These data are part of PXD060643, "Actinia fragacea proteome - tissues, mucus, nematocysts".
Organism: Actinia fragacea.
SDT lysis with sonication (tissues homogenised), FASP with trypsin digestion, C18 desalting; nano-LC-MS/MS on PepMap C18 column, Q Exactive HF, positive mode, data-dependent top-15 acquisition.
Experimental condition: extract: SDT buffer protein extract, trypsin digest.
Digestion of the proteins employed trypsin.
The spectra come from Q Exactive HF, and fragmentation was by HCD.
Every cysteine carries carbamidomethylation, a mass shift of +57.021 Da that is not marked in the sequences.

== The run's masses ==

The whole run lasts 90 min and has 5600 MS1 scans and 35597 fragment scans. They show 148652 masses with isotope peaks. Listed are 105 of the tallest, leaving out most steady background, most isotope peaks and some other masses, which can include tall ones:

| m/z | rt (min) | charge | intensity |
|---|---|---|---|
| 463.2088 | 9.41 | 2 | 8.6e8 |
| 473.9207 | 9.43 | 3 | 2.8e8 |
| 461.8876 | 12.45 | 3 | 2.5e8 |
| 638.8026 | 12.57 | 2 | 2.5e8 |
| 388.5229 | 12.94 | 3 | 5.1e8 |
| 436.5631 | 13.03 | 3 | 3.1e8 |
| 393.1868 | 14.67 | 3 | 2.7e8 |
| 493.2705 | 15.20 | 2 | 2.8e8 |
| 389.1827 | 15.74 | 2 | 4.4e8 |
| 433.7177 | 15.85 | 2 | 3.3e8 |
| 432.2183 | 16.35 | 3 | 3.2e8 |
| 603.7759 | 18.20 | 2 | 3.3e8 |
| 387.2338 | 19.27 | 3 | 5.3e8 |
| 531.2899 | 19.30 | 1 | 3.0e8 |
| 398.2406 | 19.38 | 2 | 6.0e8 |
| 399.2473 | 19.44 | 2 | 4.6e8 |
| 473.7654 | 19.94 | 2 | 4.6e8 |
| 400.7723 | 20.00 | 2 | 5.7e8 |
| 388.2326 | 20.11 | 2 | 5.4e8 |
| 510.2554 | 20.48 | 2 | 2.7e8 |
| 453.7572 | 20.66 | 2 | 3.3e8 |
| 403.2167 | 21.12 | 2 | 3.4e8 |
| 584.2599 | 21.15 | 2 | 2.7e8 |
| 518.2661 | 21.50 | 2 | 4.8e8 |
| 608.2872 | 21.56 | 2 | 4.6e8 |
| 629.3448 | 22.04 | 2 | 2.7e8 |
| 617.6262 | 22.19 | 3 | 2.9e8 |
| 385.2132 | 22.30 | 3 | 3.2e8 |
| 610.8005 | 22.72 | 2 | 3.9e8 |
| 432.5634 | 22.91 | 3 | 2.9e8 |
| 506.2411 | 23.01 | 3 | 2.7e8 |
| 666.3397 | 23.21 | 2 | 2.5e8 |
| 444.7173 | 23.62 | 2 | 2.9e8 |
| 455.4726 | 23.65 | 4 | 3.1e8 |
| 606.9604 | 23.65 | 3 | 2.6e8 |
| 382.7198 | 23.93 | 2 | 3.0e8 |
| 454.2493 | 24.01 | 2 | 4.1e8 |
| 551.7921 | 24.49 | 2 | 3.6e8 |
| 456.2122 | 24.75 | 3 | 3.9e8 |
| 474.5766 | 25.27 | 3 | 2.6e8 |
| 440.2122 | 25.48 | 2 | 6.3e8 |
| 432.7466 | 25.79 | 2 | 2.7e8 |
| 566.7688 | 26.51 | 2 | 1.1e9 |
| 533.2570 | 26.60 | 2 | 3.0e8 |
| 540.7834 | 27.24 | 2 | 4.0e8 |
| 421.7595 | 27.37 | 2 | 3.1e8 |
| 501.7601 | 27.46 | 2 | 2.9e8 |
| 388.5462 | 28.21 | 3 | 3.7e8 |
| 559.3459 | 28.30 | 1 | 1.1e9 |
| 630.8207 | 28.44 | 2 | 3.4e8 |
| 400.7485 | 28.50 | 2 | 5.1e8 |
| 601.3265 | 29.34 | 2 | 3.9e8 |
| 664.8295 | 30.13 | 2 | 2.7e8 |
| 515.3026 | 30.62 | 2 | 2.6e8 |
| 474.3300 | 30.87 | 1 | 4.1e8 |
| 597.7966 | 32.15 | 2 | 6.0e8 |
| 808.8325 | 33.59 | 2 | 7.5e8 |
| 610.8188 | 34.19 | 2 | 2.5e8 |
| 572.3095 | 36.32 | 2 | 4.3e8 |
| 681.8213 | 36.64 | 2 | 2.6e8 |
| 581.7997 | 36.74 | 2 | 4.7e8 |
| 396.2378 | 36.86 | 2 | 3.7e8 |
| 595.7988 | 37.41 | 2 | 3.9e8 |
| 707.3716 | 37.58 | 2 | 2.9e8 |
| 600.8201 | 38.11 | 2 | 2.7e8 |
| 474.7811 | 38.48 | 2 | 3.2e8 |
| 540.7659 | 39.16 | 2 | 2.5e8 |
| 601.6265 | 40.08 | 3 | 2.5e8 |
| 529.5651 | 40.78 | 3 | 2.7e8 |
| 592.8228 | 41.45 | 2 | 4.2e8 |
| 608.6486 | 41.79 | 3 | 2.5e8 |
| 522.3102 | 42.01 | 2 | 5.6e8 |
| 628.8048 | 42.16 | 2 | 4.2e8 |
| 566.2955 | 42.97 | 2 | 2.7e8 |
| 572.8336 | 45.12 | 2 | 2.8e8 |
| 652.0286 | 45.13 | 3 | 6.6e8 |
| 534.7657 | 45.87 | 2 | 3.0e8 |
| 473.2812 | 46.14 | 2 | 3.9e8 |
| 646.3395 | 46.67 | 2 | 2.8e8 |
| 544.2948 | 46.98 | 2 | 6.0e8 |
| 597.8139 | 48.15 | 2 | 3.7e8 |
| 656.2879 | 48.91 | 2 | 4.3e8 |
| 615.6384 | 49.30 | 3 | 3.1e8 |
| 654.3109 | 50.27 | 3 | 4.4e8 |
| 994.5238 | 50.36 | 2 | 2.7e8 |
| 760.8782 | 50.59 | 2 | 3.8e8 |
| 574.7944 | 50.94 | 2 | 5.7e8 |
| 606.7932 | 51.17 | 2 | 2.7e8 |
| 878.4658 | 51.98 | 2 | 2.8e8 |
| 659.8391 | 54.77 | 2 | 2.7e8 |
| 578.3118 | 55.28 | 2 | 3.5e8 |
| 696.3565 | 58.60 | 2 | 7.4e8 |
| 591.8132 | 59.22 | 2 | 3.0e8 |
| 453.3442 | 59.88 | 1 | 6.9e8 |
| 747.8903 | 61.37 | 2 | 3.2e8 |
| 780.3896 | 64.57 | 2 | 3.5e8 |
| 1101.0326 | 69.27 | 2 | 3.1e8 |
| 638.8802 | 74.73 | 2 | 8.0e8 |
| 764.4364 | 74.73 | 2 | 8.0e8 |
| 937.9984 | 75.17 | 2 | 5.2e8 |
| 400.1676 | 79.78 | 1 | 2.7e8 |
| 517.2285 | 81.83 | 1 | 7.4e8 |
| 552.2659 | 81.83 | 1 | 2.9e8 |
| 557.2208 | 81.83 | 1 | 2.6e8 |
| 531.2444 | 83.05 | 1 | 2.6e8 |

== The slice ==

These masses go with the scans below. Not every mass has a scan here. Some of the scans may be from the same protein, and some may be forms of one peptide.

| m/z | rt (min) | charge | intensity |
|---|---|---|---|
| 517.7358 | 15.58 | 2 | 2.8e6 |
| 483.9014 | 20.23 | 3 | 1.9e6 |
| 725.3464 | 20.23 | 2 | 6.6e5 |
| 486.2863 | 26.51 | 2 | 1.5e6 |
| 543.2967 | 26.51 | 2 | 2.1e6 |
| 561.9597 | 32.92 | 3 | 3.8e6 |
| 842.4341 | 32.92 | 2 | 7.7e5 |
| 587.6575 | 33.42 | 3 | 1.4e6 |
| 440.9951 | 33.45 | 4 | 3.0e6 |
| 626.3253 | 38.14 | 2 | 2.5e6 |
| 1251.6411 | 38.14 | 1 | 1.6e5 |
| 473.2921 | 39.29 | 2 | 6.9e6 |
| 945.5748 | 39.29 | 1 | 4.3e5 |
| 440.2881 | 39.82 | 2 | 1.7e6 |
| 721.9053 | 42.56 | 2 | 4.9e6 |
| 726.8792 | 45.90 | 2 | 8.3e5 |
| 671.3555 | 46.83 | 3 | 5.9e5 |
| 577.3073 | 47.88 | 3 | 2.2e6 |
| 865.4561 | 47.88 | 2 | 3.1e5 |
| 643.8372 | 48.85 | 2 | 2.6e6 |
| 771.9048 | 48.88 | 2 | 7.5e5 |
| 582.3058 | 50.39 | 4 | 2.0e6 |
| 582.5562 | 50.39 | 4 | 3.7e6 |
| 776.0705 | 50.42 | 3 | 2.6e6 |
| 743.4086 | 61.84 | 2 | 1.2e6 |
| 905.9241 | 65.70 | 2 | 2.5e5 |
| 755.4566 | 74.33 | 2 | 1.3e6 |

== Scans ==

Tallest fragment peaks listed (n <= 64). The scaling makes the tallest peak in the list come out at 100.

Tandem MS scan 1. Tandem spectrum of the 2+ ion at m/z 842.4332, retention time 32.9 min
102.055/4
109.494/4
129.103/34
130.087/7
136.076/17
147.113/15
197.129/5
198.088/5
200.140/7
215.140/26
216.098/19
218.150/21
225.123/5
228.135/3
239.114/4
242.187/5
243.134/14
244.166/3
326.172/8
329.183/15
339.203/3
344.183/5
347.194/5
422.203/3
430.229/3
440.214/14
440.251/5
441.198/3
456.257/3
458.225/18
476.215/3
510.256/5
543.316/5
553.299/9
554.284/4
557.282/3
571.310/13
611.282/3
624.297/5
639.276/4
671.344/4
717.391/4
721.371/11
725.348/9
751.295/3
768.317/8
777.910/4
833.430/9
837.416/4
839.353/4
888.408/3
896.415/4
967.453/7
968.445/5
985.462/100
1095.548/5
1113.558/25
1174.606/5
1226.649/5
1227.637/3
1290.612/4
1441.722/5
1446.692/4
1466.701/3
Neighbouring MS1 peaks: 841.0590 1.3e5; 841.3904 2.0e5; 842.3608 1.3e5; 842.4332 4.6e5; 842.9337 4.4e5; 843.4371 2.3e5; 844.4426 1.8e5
Proposed sequence: EITNLKPYTNYEAK
Est. probability: 99%
Protein: Uncharacterized protein LOC116286842 (LOC116286842, A0A6P8GYK1, Actinia tenebrosa)
Matched peaks: a1 = 102.055; y1-H2O = 129.103; y1-NH3 = 130.087; imm(Y) = 136.076; y1 = 147.113; internal-TN-H2O = 198.088; y2-H2O = 200.140; a2 = 215.140; internal-TN = 216.098; y2 = 218.150; b2-H2O = 225.123; internal-NL = 228.135; internal-LK = 242.187; b2 = 243.134; b3-H2O = 326.172; y3-H2O = 329.183; b3 = 344.183; y3 = 347.194; a4 = 430.229; b4-H2O = 440.214; b4-NH3 = 441.198; b4 = 458.225; internal-PYTN = 476.215; y4 = 510.256; a5 = 543.316; b5-H2O = 553.299; b5-NH3 = 554.284; y9(2+) = 557.282; b5 = 571.310; y5 = 624.297; internal-PYTNY = 639.276; y12(2+) = 721.371; y6 = 725.348; internal-PYTNYE = 768.317; y13(2+) = 777.910; p-H2O(2+) = 833.430; y7 = 888.408; y8-H2O = 967.453; y8-NH3 = 968.445; y8 = 985.462; y9-H2O = 1095.548; y9 = 1113.558; b10 = 1174.606; y10 = 1226.649; y12 = 1441.722; b12 = 1466.701

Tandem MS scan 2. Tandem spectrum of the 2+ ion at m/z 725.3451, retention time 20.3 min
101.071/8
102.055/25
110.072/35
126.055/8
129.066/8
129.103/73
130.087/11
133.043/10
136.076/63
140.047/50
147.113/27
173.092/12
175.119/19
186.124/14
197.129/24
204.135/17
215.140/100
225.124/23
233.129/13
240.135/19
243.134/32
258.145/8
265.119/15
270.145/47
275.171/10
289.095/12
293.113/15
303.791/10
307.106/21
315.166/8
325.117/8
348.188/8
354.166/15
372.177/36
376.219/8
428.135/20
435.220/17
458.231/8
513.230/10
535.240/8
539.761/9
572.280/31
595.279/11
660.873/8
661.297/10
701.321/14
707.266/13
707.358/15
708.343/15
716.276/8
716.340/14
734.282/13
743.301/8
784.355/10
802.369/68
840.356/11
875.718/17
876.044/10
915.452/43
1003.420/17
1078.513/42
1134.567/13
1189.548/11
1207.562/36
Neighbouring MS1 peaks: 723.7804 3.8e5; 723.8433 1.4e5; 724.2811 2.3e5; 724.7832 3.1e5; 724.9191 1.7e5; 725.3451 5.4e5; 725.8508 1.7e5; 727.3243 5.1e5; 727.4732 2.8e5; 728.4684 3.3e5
Proposed sequence: EIEYITEHSSNK
Est. probability: 99%
Protein: Heterogeneous nuclear ribonucleoprotein D-like isoform X1 (LOC116293308, A0A6P8HNI8, Actinia tenebrosa)
Matched peaks: a1 = 102.055; imm(H) = 110.072; y1-H2O = 129.103; y1-NH3 = 130.087; imm(Y) = 136.076; y1 = 147.113; a2 = 215.140; b2-H2O = 225.124; b2 = 243.134; internal-EY-CO = 265.119; internal-EY = 293.113; y3 = 348.188; b3-H2O = 354.166; b3 = 372.177; y4 = 435.220; y8(2+) = 458.231; b4 = 535.240; y9(2+) = 539.761; y5 = 572.280; y6 = 701.321; p-H2O(2+) = 716.340; y7-H2O = 784.355; y7 = 802.369; y8 = 915.452; y9 = 1078.513; b10 = 1189.548; y10 = 1207.562

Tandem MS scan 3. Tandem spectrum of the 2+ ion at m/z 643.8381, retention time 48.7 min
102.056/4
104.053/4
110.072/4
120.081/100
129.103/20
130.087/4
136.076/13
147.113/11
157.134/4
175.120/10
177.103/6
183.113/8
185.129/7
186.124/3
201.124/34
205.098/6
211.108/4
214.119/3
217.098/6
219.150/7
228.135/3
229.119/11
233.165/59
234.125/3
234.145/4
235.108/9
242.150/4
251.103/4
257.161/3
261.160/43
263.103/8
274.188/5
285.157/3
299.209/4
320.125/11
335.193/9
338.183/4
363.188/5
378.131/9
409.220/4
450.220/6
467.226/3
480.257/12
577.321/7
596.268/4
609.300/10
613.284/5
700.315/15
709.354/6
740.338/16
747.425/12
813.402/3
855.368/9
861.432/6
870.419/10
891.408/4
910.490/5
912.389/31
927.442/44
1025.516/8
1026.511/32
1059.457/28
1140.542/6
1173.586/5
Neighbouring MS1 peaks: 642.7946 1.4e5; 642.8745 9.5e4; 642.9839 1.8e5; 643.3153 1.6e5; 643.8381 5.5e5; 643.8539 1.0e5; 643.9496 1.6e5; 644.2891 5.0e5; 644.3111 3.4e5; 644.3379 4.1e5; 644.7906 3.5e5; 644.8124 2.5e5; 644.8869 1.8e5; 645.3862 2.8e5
Proposed sequence: LFVGGLSYDTSK
Est. probability: 99%
Protein: Heterogeneous nuclear ribonucleoprotein D-like isoform X1 (LOC116293308, A0A6P8HNI8, Actinia tenebrosa)
Matched peaks: imm(F) = 120.081; y1-H2O = 129.103; y1-NH3 = 130.087; imm(Y) = 136.076; y1 = 147.113; internal-LS-H2O = 183.113; internal-LS = 201.124; internal-VGG = 214.119; internal-GGL = 228.135; a2 = 233.165; y2 = 234.145; internal-SY = 251.103; b2 = 261.160; y3 = 335.193; y4 = 450.220; y5 = 613.284; y6 = 700.315; y7 = 813.402; y8 = 870.419; y9 = 927.442; y10 = 1026.511; y11 = 1173.586

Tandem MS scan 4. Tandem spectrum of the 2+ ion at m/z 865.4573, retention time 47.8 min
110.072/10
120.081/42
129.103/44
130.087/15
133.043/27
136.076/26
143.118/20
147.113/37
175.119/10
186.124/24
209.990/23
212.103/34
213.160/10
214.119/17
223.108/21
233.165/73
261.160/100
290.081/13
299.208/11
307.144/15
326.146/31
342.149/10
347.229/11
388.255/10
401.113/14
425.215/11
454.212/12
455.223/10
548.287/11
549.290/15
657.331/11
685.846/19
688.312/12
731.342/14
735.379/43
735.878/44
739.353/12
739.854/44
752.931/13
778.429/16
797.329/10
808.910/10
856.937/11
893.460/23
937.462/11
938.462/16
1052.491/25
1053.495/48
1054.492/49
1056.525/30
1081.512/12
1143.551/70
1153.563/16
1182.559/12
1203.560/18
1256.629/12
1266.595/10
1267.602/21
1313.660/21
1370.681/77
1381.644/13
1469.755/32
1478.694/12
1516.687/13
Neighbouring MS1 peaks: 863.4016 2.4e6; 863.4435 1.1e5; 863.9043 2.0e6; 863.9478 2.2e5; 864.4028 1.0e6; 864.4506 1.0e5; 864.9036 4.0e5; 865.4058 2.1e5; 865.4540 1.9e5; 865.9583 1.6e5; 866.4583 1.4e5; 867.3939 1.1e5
Compared with scan 3, the neutral mass is about 443.24 Da heavier. Shared peaks include that scan's b2 and y1. Shifted by that mass: scan 3's y3 to 778.429 (y7 here), y4 to 893.460 (y8 here), y5 to 1056.525 (y9 here), y6 to 1143.551 (y10 here), y7 to 1256.629 (y11 here).
Proposed sequence: LFVGGLSYDTSKDSLK
Est. probability: 99%
Protein: Heterogeneous nuclear ribonucleoprotein D-like isoform X1 (LOC116293308, A0A6P8HNI8, Actinia tenebrosa)
Matched peaks: imm(F) = 120.081; y1-H2O = 129.103; y1-NH3 = 130.087; imm(Y) = 136.076; y1 = 147.113; internal-VGG = 214.119; a2 = 233.165; b2 = 261.160; y3 = 347.229; y12(2+) = 657.331; y13(2+) = 685.846; y14(2+) = 735.379; y14(2+) M+1 = 735.878; y7 = 778.429; y15(2+) = 808.910; p-NH3(2+) = 856.937; y8 = 893.460; y9 = 1056.525; y10 = 1143.551; y11 = 1256.629; y12 = 1313.660; y13 = 1370.681; y14 = 1469.755

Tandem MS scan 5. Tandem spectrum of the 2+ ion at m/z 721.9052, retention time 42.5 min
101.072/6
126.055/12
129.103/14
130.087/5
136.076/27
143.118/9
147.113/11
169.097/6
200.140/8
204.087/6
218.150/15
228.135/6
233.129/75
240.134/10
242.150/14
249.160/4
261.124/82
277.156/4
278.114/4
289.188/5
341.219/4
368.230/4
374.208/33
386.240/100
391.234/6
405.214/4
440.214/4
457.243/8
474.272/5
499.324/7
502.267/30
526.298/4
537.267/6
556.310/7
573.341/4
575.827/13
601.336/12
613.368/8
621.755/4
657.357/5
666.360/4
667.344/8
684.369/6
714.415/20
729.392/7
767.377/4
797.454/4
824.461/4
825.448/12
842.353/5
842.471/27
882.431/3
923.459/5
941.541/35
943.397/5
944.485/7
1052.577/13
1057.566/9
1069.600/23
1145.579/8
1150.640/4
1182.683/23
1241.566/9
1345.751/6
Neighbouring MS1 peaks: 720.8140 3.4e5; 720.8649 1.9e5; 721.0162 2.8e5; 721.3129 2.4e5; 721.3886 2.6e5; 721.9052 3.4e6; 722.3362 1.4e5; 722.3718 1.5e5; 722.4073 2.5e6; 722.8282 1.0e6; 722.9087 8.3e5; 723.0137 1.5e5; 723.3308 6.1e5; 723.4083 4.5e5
Proposed sequence: PYLQVQTNIPAAK
Est. probability: 99%
Protein: L-dopachrome isomerase (LOC116288847, A0A6P8HG44, Actinia tenebrosa)
Matched peaks: imm(Q) = 101.072; y1-H2O = 129.103; y1-NH3 = 130.087; imm(Y) = 136.076; y1 = 147.113; internal-PA = 169.097; y2-H2O = 200.140; y2 = 218.150; internal-QV = 228.135; a2 = 233.129; internal-PAA = 240.134; internal-LQ = 242.150; internal-YL-CO = 249.160; b2 = 261.124; internal-YL = 277.156; y3 = 289.188; internal-LQV = 341.219; y4-H2O = 368.230; b3 = 374.208; y4 = 386.240; internal-YLQ = 405.214; internal-QVQT = 457.243; a4 = 474.272; y5 = 499.324; b4 = 502.267; y10-H2O(2+) = 526.298; a5 = 573.341; b5 = 601.336; y6 = 613.368; y7 = 714.415; b6 = 729.392; y8-H2O = 824.461; y8-NH3 = 825.448; y8 = 842.471; y9 = 941.541; b8 = 944.485; y10-NH3 = 1052.577; b9 = 1057.566; y10 = 1069.600; y11 = 1182.683; y12 = 1345.751

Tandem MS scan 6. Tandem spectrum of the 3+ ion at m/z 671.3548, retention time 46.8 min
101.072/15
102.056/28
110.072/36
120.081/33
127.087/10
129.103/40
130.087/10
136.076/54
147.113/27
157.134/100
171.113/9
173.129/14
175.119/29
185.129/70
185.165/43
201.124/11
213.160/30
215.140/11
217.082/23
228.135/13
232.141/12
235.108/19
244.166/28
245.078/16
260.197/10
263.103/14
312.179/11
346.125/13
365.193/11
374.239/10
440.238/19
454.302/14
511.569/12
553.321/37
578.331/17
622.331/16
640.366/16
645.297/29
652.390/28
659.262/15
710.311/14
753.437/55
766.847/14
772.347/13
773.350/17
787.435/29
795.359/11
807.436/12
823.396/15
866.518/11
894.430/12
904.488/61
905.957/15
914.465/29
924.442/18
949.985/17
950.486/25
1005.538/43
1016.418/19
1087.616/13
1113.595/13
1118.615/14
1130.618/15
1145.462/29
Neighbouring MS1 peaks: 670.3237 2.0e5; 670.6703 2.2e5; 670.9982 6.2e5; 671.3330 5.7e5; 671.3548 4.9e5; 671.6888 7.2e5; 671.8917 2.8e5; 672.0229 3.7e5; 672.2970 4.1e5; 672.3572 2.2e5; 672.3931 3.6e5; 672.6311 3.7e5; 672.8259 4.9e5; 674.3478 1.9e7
Proposed sequence: LASEEINHITPTQGFNIK
Est. probability: 99%
Protein: ADP-ribosylation factor-like protein 3 (LOC116293737, A0A6P8HPQ4, Actinia tenebrosa)
Matched peaks: imm(Q) = 101.072; imm(E) = 102.056; imm(H) = 110.072; imm(F) = 120.081; y1-H2O = 129.103; y1-NH3 = 130.087; y1 = 147.113; a2 = 157.134; b2 = 185.129; a3 = 244.166; y2 = 260.197; internal-SEE = 346.125; internal-INH = 365.193; y3 = 374.239; y5 = 578.331; internal-PTQGFN = 645.297; y7 = 807.436; b8 = 894.430; y8 = 904.488; y16-NH3(2+) = 905.957; y16(2+) = 914.465; y17(2+) = 949.985; y17(2+) M+1 = 950.486; y9 = 1005.538; y10 = 1118.615

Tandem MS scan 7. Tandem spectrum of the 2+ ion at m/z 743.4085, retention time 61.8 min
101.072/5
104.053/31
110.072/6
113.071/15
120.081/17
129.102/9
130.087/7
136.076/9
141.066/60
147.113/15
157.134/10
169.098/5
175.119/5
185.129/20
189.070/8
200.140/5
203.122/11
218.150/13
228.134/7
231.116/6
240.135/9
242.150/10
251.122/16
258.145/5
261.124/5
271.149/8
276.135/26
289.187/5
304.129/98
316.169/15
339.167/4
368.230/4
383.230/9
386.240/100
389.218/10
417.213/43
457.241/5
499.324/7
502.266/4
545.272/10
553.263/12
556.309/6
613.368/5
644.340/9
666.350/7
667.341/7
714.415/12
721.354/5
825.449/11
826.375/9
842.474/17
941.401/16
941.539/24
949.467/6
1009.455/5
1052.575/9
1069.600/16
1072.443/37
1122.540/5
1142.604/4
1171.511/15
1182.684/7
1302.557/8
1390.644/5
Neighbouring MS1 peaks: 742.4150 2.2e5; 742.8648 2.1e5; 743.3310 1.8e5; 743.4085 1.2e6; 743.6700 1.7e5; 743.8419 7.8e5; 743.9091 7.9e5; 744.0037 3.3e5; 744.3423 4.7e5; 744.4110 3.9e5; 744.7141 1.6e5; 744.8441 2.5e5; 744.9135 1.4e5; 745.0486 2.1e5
Relative to scan 5, this peptide measures about 43.01 Da heavier. Shared peaks include scan 5's y4, y5, y6, y7, y8, y9, y10 and y11. Moved by the same mass: scan 5's b2 to 304.129, b3 to 417.213, b4 to 545.272, b5 to 644.340.
Proposed sequence: [Carbamyl]-PYLQVQTNIPAAK
Est. probability: 90%
Protein: L-dopachrome isomerase (LOC116288847, A0A6P8HG44, Actinia tenebrosa)
Matched peaks: imm(Q) = 101.072; a1 = 113.071; y1-H2O = 129.102; y1-NH3 = 130.087; imm(Y) = 136.076; b1 = 141.066; y1 = 147.113; internal-PA = 169.098; y2-H2O = 200.140; y2 = 218.150; internal-QV = 228.134; internal-PAA = 240.135; internal-LQ = 242.150; a2 = 276.135; y3 = 289.187; b2 = 304.129; y4-H2O = 368.230; y4 = 386.240; a3 = 389.218; b3 = 417.213; internal-QVQT = 457.241; y5 = 499.324; b4 = 545.272; y6 = 613.368; b5 = 644.340; y7 = 714.415; y8-NH3 = 825.449; y8 = 842.474; y9 = 941.539; y10-NH3 = 1052.575; y10 = 1069.600; y11 = 1182.684

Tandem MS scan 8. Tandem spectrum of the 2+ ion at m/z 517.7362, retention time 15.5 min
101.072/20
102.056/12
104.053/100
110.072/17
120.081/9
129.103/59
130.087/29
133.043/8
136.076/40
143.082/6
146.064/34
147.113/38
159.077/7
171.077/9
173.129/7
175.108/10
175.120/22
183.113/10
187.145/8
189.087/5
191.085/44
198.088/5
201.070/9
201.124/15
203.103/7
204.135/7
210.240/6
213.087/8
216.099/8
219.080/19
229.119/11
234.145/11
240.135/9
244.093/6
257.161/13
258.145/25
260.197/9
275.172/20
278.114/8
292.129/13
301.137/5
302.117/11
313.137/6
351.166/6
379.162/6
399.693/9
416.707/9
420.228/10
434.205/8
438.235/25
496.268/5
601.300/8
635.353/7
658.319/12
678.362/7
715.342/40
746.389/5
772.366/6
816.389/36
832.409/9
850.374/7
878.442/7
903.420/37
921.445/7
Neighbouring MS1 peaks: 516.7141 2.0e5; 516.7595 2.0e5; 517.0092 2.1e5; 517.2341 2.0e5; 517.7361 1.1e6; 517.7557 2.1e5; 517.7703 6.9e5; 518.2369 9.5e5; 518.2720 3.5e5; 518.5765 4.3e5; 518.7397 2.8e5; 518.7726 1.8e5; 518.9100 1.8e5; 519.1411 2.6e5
Proposed sequence: MSTGGYYQK
Est. probability: 99%
Protein: (S)-3-amino-2-methylpropionate transaminase (LOC116302375, A0A6P8IM98, Actinia tenebrosa)
Matched peaks: imm(Q) = 101.072; imm(M) = 104.053; y1-H2O = 129.103; y1-NH3 = 130.087; imm(Y) = 136.076; y1 = 147.113; internal-TG = 159.077; internal-ST-H2O = 171.077; internal-ST = 189.087; a2 = 191.085; internal-TGG-H2O = 198.088; b2-H2O = 201.070; internal-TGG = 216.099; b2 = 219.080; y2-H2O = 257.161; y2-NH3 = 258.145; y2 = 275.172; internal-GGY = 278.114; a3 = 292.129; b3-H2O = 302.117; internal-TGGY = 379.162; y7-H2O(2+) = 399.693; y3-H2O = 420.228; y3 = 438.235; y4 = 601.300; y5 = 658.319; y6 = 715.342; y7 = 816.389; y8 = 903.420

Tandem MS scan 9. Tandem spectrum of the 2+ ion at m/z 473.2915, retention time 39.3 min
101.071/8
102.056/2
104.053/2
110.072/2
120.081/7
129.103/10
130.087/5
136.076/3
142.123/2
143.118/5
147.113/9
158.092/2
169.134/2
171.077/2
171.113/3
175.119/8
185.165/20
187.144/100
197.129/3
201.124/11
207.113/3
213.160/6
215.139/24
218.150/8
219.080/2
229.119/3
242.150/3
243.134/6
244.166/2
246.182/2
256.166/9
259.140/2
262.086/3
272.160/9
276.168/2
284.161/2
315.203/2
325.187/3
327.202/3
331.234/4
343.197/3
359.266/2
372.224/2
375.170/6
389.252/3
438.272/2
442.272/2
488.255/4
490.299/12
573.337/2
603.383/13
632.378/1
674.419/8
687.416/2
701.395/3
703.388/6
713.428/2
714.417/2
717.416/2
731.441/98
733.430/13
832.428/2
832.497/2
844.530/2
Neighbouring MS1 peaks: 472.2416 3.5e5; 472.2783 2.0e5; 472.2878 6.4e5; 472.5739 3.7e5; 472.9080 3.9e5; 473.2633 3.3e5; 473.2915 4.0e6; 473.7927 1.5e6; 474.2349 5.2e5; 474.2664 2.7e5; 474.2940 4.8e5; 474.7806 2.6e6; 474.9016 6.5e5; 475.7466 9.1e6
Proposed sequence: TLGALTLTR
Est. probability: 99%
Protein: (S)-3-amino-2-methylpropionate transaminase (LOC116302375, A0A6P8IM98, Actinia tenebrosa)
Matched peaks: internal-LG-CO = 143.118; y1-NH3 = 158.092; internal-LG = 171.113; y1 = 175.119; a2 = 187.144; b2-H2O = 197.129; b2 = 215.139; internal-LGA = 242.150; a3 = 244.166; y2-NH3 = 259.140; b3 = 272.160; y2 = 276.168; a4 = 315.203; b4-H2O = 325.187; b4 = 343.197; y3-NH3 = 372.224; y3 = 389.252; b5-H2O = 438.272; y4 = 490.299; y5 = 603.383; y6 = 674.419; y7-H2O = 713.428; y7-NH3 = 714.417; y7 = 731.441; y8 = 844.530

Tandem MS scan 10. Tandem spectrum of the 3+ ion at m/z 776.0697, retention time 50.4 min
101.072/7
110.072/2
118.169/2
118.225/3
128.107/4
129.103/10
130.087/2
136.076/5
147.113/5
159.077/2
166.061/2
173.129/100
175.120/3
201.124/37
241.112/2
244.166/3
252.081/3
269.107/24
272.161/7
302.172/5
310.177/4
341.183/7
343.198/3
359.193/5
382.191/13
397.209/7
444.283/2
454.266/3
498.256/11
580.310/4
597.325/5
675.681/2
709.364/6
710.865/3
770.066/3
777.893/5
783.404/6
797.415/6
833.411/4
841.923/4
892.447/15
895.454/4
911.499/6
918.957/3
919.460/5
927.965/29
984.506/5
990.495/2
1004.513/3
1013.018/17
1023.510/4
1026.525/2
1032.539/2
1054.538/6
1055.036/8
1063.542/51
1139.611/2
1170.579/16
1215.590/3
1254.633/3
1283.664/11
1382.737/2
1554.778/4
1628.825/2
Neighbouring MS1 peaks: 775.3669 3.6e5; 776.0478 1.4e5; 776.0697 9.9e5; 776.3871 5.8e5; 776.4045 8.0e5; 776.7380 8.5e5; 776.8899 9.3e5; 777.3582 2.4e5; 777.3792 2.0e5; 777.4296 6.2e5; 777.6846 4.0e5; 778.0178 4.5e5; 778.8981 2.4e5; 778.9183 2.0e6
Proposed sequence: TVTGIATQGDKDLDKWVTSYK
Est. probability: 99%
Protein: Uncharacterized protein LOC116286842 (LOC116286842, A0A6P8GYK1, Actinia tenebrosa)
Matched peaks: imm(Q) = 101.072; y1-H2O = 129.103; y1-NH3 = 130.087; imm(Y) = 136.076; y1 = 147.113; internal-TG = 159.077; a2 = 173.129; b2 = 201.124; internal-TGI = 272.161; b3 = 302.172; y2 = 310.177; b4-H2O = 341.183; internal-TGIA = 343.198; b4 = 359.193; y3 = 397.209; b5-H2O = 454.266; y4 = 498.256; y5 = 597.325; y18(3+) = 675.681; y19(3+) = 709.364; p-H2O(3+) = 770.066; y13(2+) = 777.893; y6 = 783.404; y14-NH3(2+) = 833.411; y14(2+) = 841.923; y15(2+) = 892.447; y7 = 911.499; y16-H2O(2+) = 918.957; y16-NH3(2+) = 919.460; y16(2+) = 927.965; y17(2+) = 984.506; y18-NH3(2+) = 1004.513; y18(2+) = 1013.018; y8 = 1026.525; y19-NH3(2+) = 1055.036; y19(2+) = 1063.542; y9 = 1139.611; y10 = 1254.633; y11 = 1382.737; y13 = 1554.778

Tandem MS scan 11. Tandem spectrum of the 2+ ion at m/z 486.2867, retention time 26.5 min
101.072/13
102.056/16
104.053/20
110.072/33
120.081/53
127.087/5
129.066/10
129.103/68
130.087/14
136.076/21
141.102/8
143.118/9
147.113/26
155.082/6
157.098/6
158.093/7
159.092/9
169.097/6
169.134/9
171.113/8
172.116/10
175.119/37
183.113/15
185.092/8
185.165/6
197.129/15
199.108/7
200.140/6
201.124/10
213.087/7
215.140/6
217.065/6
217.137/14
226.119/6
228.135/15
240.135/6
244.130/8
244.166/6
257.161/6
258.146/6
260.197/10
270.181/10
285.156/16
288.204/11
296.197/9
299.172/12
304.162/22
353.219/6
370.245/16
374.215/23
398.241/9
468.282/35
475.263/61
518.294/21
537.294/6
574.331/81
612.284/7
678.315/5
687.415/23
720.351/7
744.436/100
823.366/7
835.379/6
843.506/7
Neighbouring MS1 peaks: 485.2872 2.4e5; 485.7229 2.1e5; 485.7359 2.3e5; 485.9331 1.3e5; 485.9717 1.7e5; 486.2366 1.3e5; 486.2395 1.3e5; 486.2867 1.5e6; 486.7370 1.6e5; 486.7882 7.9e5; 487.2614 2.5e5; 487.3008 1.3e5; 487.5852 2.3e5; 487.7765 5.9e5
Proposed sequence: GAVGLVTGAAR
Est. probability: 99%
Protein: 15-hydroxyprostaglandin dehydrogenase [NAD(+)] (LOC116289825, A0A6P8HAI3, Actinia tenebrosa)
Matched peaks: a2 = 101.072; b2 = 129.066; y1-NH3 = 158.093; y1 = 175.119; a3 = 200.140; b3 = 228.135; internal-VTG-H2O = 240.135; a4 = 257.161; internal-VTG = 258.146; internal-VGL = 270.181; b4 = 285.156; a5 = 370.245; y4 = 374.215; b5 = 398.241; y5 = 475.263; y6 = 574.331; y7 = 687.415; y8 = 744.436; y9 = 843.506

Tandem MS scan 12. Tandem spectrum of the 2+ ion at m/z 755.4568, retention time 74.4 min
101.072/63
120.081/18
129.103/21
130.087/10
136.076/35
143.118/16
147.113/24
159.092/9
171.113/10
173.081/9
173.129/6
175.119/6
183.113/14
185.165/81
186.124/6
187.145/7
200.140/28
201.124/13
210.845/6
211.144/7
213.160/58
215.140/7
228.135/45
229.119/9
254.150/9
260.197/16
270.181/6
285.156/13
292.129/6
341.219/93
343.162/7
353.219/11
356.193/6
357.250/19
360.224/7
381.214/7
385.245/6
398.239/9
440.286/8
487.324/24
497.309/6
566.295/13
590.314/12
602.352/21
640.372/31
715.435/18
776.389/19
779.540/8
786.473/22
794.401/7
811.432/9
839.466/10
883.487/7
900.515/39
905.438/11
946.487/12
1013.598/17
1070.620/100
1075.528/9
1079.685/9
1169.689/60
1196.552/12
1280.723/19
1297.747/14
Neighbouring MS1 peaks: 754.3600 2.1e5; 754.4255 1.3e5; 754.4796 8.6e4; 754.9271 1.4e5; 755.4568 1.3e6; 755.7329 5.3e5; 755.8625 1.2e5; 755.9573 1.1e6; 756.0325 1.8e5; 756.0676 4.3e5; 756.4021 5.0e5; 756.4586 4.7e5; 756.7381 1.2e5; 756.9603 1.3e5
Proposed sequence: IVQVGLNALDNILK
Est. probability: 99%
Protein: Importin subunit alpha (LOC116302292, A0A6P8IKF9, Actinia tenebrosa)
Matched peaks: imm(Q) = 101.072; y1-H2O = 129.103; y1-NH3 = 130.087; internal-GL-CO = 143.118; y1 = 147.113; internal-GL = 171.113; a2 = 185.165; internal-VQ-CO = 200.140; internal-LD-CO = 201.124; b2 = 213.160; internal-VQ = 228.135; internal-LD = 229.119; y2 = 260.197; internal-VGL = 270.181; internal-QVG = 285.156; b3 = 341.219; internal-LDN = 343.162; internal-GLNA = 356.193; internal-QVGL = 398.239; b4 = 440.286; y4 = 487.324; b5 = 497.309; y5 = 602.352; y12-H2O(2+) = 640.372; y6 = 715.435; y7 = 786.473; y8-NH3 = 883.487; y8 = 900.515; y9 = 1013.598; y10 = 1070.620; y11 = 1169.689; y12-NH3 = 1280.723; y12 = 1297.747

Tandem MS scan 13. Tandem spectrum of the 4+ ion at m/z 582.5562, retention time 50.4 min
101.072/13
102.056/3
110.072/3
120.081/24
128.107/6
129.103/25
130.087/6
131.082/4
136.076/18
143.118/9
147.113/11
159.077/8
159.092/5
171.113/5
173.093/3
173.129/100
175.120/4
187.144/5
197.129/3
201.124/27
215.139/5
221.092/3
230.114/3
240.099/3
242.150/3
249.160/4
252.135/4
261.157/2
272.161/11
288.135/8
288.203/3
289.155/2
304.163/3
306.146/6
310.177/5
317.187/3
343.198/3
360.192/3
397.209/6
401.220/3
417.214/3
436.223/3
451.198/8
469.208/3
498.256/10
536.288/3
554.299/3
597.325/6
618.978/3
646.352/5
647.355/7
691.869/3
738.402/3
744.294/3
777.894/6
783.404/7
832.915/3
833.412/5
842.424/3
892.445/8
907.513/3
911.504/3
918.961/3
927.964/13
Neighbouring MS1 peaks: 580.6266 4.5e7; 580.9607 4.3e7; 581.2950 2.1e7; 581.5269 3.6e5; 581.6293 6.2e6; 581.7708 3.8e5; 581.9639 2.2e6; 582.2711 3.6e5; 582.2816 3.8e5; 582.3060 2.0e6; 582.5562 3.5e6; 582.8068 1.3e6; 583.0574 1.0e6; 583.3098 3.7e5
Proposed sequence: TVTGIATQGDKDLDKWVTSYK picked at isotope +1
Est. probability: 99%
Protein: Uncharacterized protein LOC116286842 (LOC116286842, A0A6P8GYK1, Actinia tenebrosa)
Matched peaks: imm(Q) = 101.072; y1-H2O = 129.103; y1-NH3 = 130.087; internal-TG-CO = 131.082; imm(Y) = 136.076; internal-GI-CO = 143.118; y1 = 147.113; internal-TG = 159.077; imm(W) = 159.092; internal-GI = 171.113; internal-AT = 173.093; a2 = 173.129; b2 = 201.124; internal-TQ = 230.114; internal-GIA = 242.150; internal-TGI = 272.161; y2 = 310.177; internal-TGIA = 343.198; y3 = 397.209; y4 = 498.256; y5 = 597.325; y16(3+) = 618.978; y11(2+) = 691.869; y13(2+) = 777.894; y6 = 783.404; y14-H2O(2+) = 832.915; y14-NH3(2+) = 833.412; y15(2+) = 892.445; y7 = 911.504; y16-H2O(2+) = 918.961; y16(2+) = 927.964

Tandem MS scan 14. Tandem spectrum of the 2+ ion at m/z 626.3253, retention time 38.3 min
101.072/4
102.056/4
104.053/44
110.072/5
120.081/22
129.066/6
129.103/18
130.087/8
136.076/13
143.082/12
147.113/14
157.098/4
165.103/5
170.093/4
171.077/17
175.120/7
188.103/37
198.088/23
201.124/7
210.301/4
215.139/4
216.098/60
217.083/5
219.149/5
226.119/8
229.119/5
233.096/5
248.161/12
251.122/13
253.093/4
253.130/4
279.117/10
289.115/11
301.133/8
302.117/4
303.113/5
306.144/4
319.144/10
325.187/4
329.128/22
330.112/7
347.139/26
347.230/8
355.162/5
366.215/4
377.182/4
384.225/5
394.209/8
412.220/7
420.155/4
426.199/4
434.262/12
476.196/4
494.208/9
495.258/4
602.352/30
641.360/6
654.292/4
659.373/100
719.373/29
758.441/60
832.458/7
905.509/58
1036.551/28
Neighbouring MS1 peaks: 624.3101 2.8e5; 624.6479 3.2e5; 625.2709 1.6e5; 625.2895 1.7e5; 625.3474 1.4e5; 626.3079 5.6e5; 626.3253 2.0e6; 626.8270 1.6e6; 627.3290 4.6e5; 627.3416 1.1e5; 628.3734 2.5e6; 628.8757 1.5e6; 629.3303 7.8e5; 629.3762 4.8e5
Proposed sequence: NTMFVGPASVTK
Est. probability: 99%
Protein: Uncharacterized protein LOC116286842 (LOC116286842, A0A6P8GYK1, Actinia tenebrosa)
Matched peaks: imm(M) = 104.053; imm(F) = 120.081; y1-H2O = 129.103; y1-NH3 = 130.087; y1 = 147.113; internal-VG = 157.098; a2 = 188.103; b2-H2O = 198.088; internal-VT = 201.124; b2 = 216.098; internal-GPA = 226.119; internal-TM = 233.096; y2 = 248.161; internal-MF-CO = 251.122; internal-MF = 279.117; a3 = 319.144; internal-VGPA = 325.187; b3-H2O = 329.128; b3-NH3 = 330.112; b3 = 347.139; y3 = 347.230; y4 = 434.262; b4-H2O = 476.196; b4 = 494.208; y6 = 602.352; y7-H2O = 641.360; y7 = 659.373; y8 = 758.441; y9 = 905.509; y10 = 1036.551

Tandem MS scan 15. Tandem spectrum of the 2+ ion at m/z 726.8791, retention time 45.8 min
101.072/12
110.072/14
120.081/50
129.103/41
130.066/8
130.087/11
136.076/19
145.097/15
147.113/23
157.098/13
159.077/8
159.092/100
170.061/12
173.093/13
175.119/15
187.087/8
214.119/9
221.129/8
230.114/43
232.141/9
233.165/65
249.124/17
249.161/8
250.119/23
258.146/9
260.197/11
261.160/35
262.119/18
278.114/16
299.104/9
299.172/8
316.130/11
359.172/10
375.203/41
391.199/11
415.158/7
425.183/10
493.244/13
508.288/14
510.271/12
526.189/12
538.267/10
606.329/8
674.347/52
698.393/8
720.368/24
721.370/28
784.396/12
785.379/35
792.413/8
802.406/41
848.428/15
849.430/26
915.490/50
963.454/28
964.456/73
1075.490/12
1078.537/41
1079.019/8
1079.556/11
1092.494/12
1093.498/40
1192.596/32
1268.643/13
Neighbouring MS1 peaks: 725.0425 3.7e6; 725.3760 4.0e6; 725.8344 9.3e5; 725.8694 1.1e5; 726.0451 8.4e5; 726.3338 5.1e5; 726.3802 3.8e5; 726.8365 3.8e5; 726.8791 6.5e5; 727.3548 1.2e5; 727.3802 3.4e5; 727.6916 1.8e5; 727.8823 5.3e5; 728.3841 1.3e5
Proposed sequence: LFNYIQGNNEIK
Est. probability: 99%
Protein: Heme-binding protein 1 (LOC116289533, A0A6P8HB42, Actinia tenebrosa)
Matched peaks: imm(Q) = 101.072; imm(F) = 120.081; y1-H2O = 129.103; y1-NH3 = 130.087; imm(Y) = 136.076; y1 = 147.113; a2 = 233.165; y2 = 260.197; b2 = 261.160; internal-IQG = 299.172; b3 = 375.203; internal-NYI = 391.199; internal-GNNE = 415.158; internal-FNY = 425.183; a4 = 510.271; b4 = 538.267; y6 = 674.347; y7-H2O = 784.396; y7-NH3 = 785.379; y7 = 802.406; y8 = 915.490; y10 = 1192.596

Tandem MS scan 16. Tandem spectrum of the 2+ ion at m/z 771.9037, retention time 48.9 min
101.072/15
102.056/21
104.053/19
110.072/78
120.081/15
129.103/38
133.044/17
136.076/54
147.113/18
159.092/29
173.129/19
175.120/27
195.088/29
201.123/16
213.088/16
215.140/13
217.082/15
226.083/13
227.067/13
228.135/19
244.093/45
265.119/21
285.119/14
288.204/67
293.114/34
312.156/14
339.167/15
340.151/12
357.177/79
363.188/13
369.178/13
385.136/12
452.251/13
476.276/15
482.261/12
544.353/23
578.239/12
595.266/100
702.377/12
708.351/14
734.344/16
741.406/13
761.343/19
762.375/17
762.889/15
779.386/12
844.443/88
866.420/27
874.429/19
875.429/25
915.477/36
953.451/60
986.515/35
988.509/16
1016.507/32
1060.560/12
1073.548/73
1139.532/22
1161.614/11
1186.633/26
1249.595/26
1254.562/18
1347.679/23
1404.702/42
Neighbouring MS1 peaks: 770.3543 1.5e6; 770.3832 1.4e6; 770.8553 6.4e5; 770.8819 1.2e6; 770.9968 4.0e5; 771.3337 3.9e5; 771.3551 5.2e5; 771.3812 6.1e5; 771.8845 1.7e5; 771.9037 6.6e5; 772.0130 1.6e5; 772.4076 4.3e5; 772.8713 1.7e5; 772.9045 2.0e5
Proposed sequence: QDLLSAAPAAEISEK
Est. probability: 99%
Protein: ADP-ribosylation factor-like protein 3 (LOC116293737, A0A6P8HPQ4, Actinia tenebrosa)
Matched peaks: a1 = 101.072; imm(E) = 102.056; y1-H2O = 129.103; y1 = 147.113; b2-H2O = 226.083; b2-NH3 = 227.067; b2 = 244.093; b3-H2O = 339.167; b3-NH3 = 340.151; b3 = 357.177; y3 = 363.188; internal-PAAE = 369.178; b4-H2O = 452.251; y4 = 476.276; internal-PAAEI = 482.261; y8 = 844.443; y9 = 915.477; y10 = 986.515; y11 = 1073.548; y12 = 1186.633

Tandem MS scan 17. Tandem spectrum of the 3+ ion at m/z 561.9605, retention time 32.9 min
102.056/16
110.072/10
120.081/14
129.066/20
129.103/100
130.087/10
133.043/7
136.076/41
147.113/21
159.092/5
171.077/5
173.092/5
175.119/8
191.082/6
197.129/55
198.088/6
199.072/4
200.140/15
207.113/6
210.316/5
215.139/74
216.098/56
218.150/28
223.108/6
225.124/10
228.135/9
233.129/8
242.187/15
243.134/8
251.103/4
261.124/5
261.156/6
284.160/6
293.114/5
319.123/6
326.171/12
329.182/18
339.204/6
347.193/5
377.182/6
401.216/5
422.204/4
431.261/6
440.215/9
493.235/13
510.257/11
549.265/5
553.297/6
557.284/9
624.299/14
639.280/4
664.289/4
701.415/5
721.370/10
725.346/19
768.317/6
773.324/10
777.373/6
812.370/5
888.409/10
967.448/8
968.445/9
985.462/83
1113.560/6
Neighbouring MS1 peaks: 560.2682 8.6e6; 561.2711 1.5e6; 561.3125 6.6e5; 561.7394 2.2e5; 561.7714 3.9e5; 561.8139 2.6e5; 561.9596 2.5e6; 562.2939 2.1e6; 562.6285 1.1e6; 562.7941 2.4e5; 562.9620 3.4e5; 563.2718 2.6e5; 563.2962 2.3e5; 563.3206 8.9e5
The same neutral mass as scan 1, at another charge and at about the same time. Recurring here: that scan's y4, y5, y6, y7, y8, y9, y9(2+) and y12(2+).
Proposed sequence: EITNLKPYTNYEAK
Est. probability: 99%
Protein: Uncharacterized protein LOC116286842 (LOC116286842, A0A6P8GYK1, Actinia tenebrosa)
Matched peaks: a1 = 102.056; y1-H2O = 129.103; y1-NH3 = 130.087; imm(Y) = 136.076; y1 = 147.113; internal-TN-H2O = 198.088; y2-H2O = 200.140; a2 = 215.139; internal-TN = 216.098; y2 = 218.150; b2-H2O = 225.124; internal-NL = 228.135; internal-PY-CO = 233.129; internal-LK = 242.187; b2 = 243.134; internal-PY = 261.124; internal-YE = 293.114; b3-H2O = 326.171; y3-H2O = 329.182; y3 = 347.193; b4-H2O = 440.215; y8(2+) = 493.235; y4 = 510.257; b5-H2O = 553.297; y9(2+) = 557.284; y5 = 624.299; internal-PYTNY = 639.280; y12(2+) = 721.370; y6 = 725.346; internal-PYTNYE = 768.317; y7 = 888.409; y8-H2O = 967.448; y8-NH3 = 968.445; y8 = 985.462; y9 = 1113.560

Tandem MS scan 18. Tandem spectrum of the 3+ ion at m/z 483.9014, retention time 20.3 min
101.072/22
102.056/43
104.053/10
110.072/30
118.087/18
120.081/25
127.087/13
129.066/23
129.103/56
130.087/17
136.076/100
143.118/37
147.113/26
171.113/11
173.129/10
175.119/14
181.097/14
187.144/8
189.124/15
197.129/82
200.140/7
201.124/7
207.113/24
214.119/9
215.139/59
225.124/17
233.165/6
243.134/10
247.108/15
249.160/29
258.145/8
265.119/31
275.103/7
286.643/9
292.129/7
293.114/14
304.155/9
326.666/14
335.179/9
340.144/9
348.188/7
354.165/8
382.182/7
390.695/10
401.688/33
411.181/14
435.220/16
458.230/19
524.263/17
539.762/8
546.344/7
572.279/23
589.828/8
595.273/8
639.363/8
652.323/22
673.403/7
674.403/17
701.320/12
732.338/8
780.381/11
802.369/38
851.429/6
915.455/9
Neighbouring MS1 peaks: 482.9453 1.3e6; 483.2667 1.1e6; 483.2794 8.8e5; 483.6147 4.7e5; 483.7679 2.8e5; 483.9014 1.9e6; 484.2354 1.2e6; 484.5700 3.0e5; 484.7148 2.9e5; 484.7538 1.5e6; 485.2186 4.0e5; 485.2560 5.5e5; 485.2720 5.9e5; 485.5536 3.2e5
Same neutral mass as scan 2, at another charge and at about the same time. Shared peaks include that scan's y3, y4, y5, y6, y7, y8, y8(2+) and y9(2+).
Proposed sequence: EIEYITEHSSNK
Est. probability: 99%
Protein: Heterogeneous nuclear ribonucleoprotein D-like isoform X1 (LOC116293308, A0A6P8HNI8, Actinia tenebrosa)
Matched peaks: a1 = 102.056; imm(H) = 110.072; y1-H2O = 129.103; y1-NH3 = 130.087; imm(Y) = 136.076; y1 = 147.113; a2 = 215.139; b2-H2O = 225.124; b2 = 243.134; internal-EY-CO = 265.119; internal-EY-H2O = 275.103; y5(2+) = 286.643; internal-EY = 293.114; y3 = 348.188; b3-H2O = 354.165; y7(2+) = 401.688; y4 = 435.220; y8(2+) = 458.230; y9(2+) = 539.762; y5 = 572.279; b10(2+) = 595.273; y6 = 701.320; y7 = 802.369; y8 = 915.455

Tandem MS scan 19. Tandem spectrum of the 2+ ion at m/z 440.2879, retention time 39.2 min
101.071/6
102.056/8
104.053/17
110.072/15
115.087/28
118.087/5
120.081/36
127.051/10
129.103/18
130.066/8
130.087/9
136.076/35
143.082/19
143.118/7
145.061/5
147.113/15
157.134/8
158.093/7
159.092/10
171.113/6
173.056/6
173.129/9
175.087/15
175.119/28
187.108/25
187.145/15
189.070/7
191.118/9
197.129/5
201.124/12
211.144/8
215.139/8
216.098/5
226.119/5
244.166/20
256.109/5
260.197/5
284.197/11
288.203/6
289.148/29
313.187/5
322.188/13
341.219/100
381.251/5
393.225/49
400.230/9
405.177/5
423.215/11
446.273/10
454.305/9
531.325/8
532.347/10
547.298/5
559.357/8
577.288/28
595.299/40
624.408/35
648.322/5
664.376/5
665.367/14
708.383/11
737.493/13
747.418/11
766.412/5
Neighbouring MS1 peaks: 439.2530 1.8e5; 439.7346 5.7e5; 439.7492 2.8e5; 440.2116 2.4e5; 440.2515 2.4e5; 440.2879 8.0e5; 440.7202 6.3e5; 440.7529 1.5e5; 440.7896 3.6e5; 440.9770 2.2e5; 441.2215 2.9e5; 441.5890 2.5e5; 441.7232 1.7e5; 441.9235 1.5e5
Proposed sequence: AALGLLPPK
Est. probability: 99%
Protein: (S)-3-amino-2-methylpropionate transaminase (LOC116302375, A0A6P8IM98, Actinia tenebrosa)
Matched peaks: a2 = 115.087; y1-H2O = 129.103; y1-NH3 = 130.087; b2 = 143.082; y1 = 147.113; y2 = 244.166; y5(2+) = 284.197; b4 = 313.187; y3 = 341.219; internal-GLLP = 381.251; y4 = 454.305; y6 = 624.408; y7 = 737.493

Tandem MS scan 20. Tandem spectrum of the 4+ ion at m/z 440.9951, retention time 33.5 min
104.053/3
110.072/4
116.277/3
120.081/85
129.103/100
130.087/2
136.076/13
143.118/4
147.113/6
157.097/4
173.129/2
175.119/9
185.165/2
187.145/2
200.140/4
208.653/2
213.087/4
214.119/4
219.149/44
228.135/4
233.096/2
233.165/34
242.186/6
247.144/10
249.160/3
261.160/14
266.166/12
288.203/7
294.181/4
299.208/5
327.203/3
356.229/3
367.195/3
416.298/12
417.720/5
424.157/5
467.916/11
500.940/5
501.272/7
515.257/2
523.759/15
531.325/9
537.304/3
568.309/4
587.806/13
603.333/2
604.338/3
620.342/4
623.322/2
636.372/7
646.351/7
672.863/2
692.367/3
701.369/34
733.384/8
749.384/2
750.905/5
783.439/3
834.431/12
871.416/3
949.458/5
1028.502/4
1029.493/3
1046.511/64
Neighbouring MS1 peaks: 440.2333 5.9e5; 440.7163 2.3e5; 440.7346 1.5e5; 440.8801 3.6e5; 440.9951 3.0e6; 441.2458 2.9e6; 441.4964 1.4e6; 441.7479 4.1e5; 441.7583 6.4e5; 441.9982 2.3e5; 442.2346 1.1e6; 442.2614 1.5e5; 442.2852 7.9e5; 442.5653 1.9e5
Proposed sequence: IFVGGLKPDTSDDKIR
Est. probability: 99%
Protein: Heterogeneous nuclear ribonucleoprotein D-like isoform X1 (LOC116293308, A0A6P8HNI8, Actinia tenebrosa)
Matched peaks: imm(F) = 120.081; internal-VG-CO = 129.103; internal-VG = 157.097; y1 = 175.119; y3-NH3(2+) = 200.140; y3(2+) = 208.653; internal-PD = 213.087; internal-VGG = 214.119; internal-FV-CO = 219.149; internal-GGL = 228.135; a2 = 233.165; internal-LK = 242.186; internal-FV = 247.144; b2 = 261.160; y4(2+) = 266.166; y2 = 288.203; internal-GLK = 299.208; internal-VGGL = 327.203; internal-GGLK = 356.229; y6(2+) = 367.195; y3 = 416.298; y7(2+) = 417.720; y13(3+) = 467.916; y14(3+) = 500.940; y14(3+) M+1 = 501.272; y9(2+) = 523.759; y4 = 531.325; y10(2+) = 587.806; y5 = 646.351; y12(2+) = 672.863; y13-H2O(2+) = 692.367; y13(2+) = 701.369; y6 = 733.384; y14(2+) = 750.905; y7 = 834.431; y8 = 949.458; y9-H2O = 1028.502; y9-NH3 = 1029.493; y9 = 1046.511

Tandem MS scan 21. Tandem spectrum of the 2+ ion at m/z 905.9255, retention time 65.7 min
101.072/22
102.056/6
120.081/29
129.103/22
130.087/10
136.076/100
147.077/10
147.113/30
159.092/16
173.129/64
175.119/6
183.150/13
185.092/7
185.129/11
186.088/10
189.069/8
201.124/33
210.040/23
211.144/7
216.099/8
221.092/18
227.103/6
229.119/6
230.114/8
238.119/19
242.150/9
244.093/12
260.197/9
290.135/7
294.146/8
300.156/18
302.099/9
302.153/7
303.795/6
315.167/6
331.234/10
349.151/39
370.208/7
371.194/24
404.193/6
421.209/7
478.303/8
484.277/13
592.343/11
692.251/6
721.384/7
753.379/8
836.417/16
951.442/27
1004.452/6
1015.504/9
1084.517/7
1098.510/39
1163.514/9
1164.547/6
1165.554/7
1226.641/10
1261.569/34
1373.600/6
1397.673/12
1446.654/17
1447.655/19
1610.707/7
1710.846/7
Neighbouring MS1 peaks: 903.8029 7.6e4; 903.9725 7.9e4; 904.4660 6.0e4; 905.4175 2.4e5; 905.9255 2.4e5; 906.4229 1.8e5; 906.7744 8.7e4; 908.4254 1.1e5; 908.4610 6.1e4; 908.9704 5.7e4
Proposed sequence: SIYGQYFDDENFAIK picked at isotope +1
Est. probability: 99%
Protein: Peptidyl-prolyl cis-trans isomerase (LOC116304850, A0A6P8ITY4, Actinia tenebrosa)
Matched peaks: imm(Q) = 101.072; imm(E) = 102.056; imm(F) = 120.081; y1-H2O = 129.103; y1-NH3 = 130.087; imm(Y) = 136.076; y1 = 147.113; a2 = 173.129; internal-AI = 185.129; internal-GQ = 186.088; b2 = 201.124; internal-EN-CO = 216.099; internal-YG = 221.092; internal-EN = 244.093; y2 = 260.197; y3 = 331.234; internal-YGQ = 349.151; b4 = 421.209; y4 = 478.303; y5 = 592.343; y6 = 721.384; y7 = 836.417; y8 = 951.442; y9 = 1098.510; y10 = 1261.569; y12 = 1446.654; y12 M+1 = 1447.655

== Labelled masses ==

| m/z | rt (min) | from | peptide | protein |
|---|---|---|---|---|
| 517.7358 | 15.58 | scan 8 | MSTGGYYQK | (S)-3-amino-2-methylpropionate transaminase (A0A6P8IM98) |
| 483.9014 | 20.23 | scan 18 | EIEYITEHSSNK | Heterogeneous nuclear ribonucleoprotein D-like isoform X1 (A0A6P8HNI8) |
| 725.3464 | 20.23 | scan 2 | EIEYITEHSSNK | Heterogeneous nuclear ribonucleoprotein D-like isoform X1 (A0A6P8HNI8) |
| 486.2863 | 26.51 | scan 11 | GAVGLVTGAAR | 15-hydroxyprostaglandin dehydrogenase [NAD(+)] (A0A6P8HAI3) |
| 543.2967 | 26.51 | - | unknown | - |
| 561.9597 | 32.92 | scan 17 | EITNLKPYTNYEAK | Uncharacterized protein LOC116286842 (A0A6P8GYK1) |
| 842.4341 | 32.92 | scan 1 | EITNLKPYTNYEAK | Uncharacterized protein LOC116286842 (A0A6P8GYK1) |
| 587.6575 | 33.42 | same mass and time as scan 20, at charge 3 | IFVGGLKPDTSDDKIR | Heterogeneous nuclear ribonucleoprotein D-like isoform X1 (A0A6P8HNI8) |
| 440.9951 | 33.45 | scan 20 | IFVGGLKPDTSDDKIR | Heterogeneous nuclear ribonucleoprotein D-like isoform X1 (A0A6P8HNI8) |
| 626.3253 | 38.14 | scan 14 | NTMFVGPASVTK | Uncharacterized protein LOC116286842 (A0A6P8GYK1) |
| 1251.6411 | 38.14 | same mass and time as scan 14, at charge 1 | NTMFVGPASVTK | Uncharacterized protein LOC116286842 (A0A6P8GYK1) |
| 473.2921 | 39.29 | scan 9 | TLGALTLTR | (S)-3-amino-2-methylpropionate transaminase (A0A6P8IM98) |
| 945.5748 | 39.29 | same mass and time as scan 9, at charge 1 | TLGALTLTR | (S)-3-amino-2-methylpropionate transaminase (A0A6P8IM98) |
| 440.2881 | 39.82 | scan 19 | AALGLLPPK | (S)-3-amino-2-methylpropionate transaminase (A0A6P8IM98) |
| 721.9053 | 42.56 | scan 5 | PYLQVQTNIPAAK | L-dopachrome isomerase (A0A6P8HG44) |
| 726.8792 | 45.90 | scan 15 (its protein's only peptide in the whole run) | LFNYIQGNNEIK | Heme-binding protein 1 (A0A6P8HB42) (rests on one peptide) |
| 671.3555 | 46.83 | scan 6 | LASEEINHITPTQGFNIK | ADP-ribosylation factor-like protein 3 (A0A6P8HPQ4) |
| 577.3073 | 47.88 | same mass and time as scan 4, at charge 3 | LFVGGLSYDTSKDSLK | Heterogeneous nuclear ribonucleoprotein D-like isoform X1 (A0A6P8HNI8) |
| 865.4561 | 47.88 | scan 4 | LFVGGLSYDTSKDSLK | Heterogeneous nuclear ribonucleoprotein D-like isoform X1 (A0A6P8HNI8) |
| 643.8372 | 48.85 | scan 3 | LFVGGLSYDTSK | Heterogeneous nuclear ribonucleoprotein D-like isoform X1 (A0A6P8HNI8) |
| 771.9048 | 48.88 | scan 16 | QDLLSAAPAAEISEK | ADP-ribosylation factor-like protein 3 (A0A6P8HPQ4) |
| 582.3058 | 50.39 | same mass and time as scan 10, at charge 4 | TVTGIATQGDKDLDKWVTSYK | Uncharacterized protein LOC116286842 (A0A6P8GYK1) |
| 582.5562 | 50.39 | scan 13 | TVTGIATQGDKDLDKWVTSYK picked at isotope +1 | Uncharacterized protein LOC116286842 (A0A6P8GYK1) |
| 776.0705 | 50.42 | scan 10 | TVTGIATQGDKDLDKWVTSYK | Uncharacterized protein LOC116286842 (A0A6P8GYK1) |
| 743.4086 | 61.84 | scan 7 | [Carbamyl]-PYLQVQTNIPAAK | L-dopachrome isomerase (A0A6P8HG44) |
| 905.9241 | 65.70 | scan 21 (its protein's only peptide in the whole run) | SIYGQYFDDENFAIK picked at isotope +1 | Peptidyl-prolyl cis-trans isomerase (A0A6P8ITY4) (rests on one peptide) |
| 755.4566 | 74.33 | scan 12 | IVQVGLNALDNILK | Importin subunit alpha (A0A6P8IKF9) |

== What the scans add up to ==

- Scans 1, 10, 13, 14 and 17: 3 peptides of Uncharacterized protein LOC116286842 (LOC116286842, A0A6P8GYK1, Actinia tenebrosa). These scans cover residues 540-560, 686-699 and 801-812 of its 1183 residues.
- Scans 2, 3, 4, 18 and 20: 4 peptides of Heterogeneous nuclear ribonucleoprotein D-like isoform X1 (LOC116293308, A0A6P8HNI8, Actinia tenebrosa). These scans cover residues 31-46, 120-135 and 146-157 of its 367 residues.
- Scans 6 and 16: 2 peptides of ADP-ribosylation factor-like protein 3 (LOC116293737, A0A6P8HPQ4, Actinia tenebrosa). These scans cover residues 37-54 and 129-143 of its 181 residues.
- Scans 8, 9 and 19: 3 peptides of (S)-3-amino-2-methylpropionate transaminase (LOC116302375, A0A6P8IM98, Actinia tenebrosa). These scans cover residues 126-134, 218-226 and 356-364 of its 505 residues.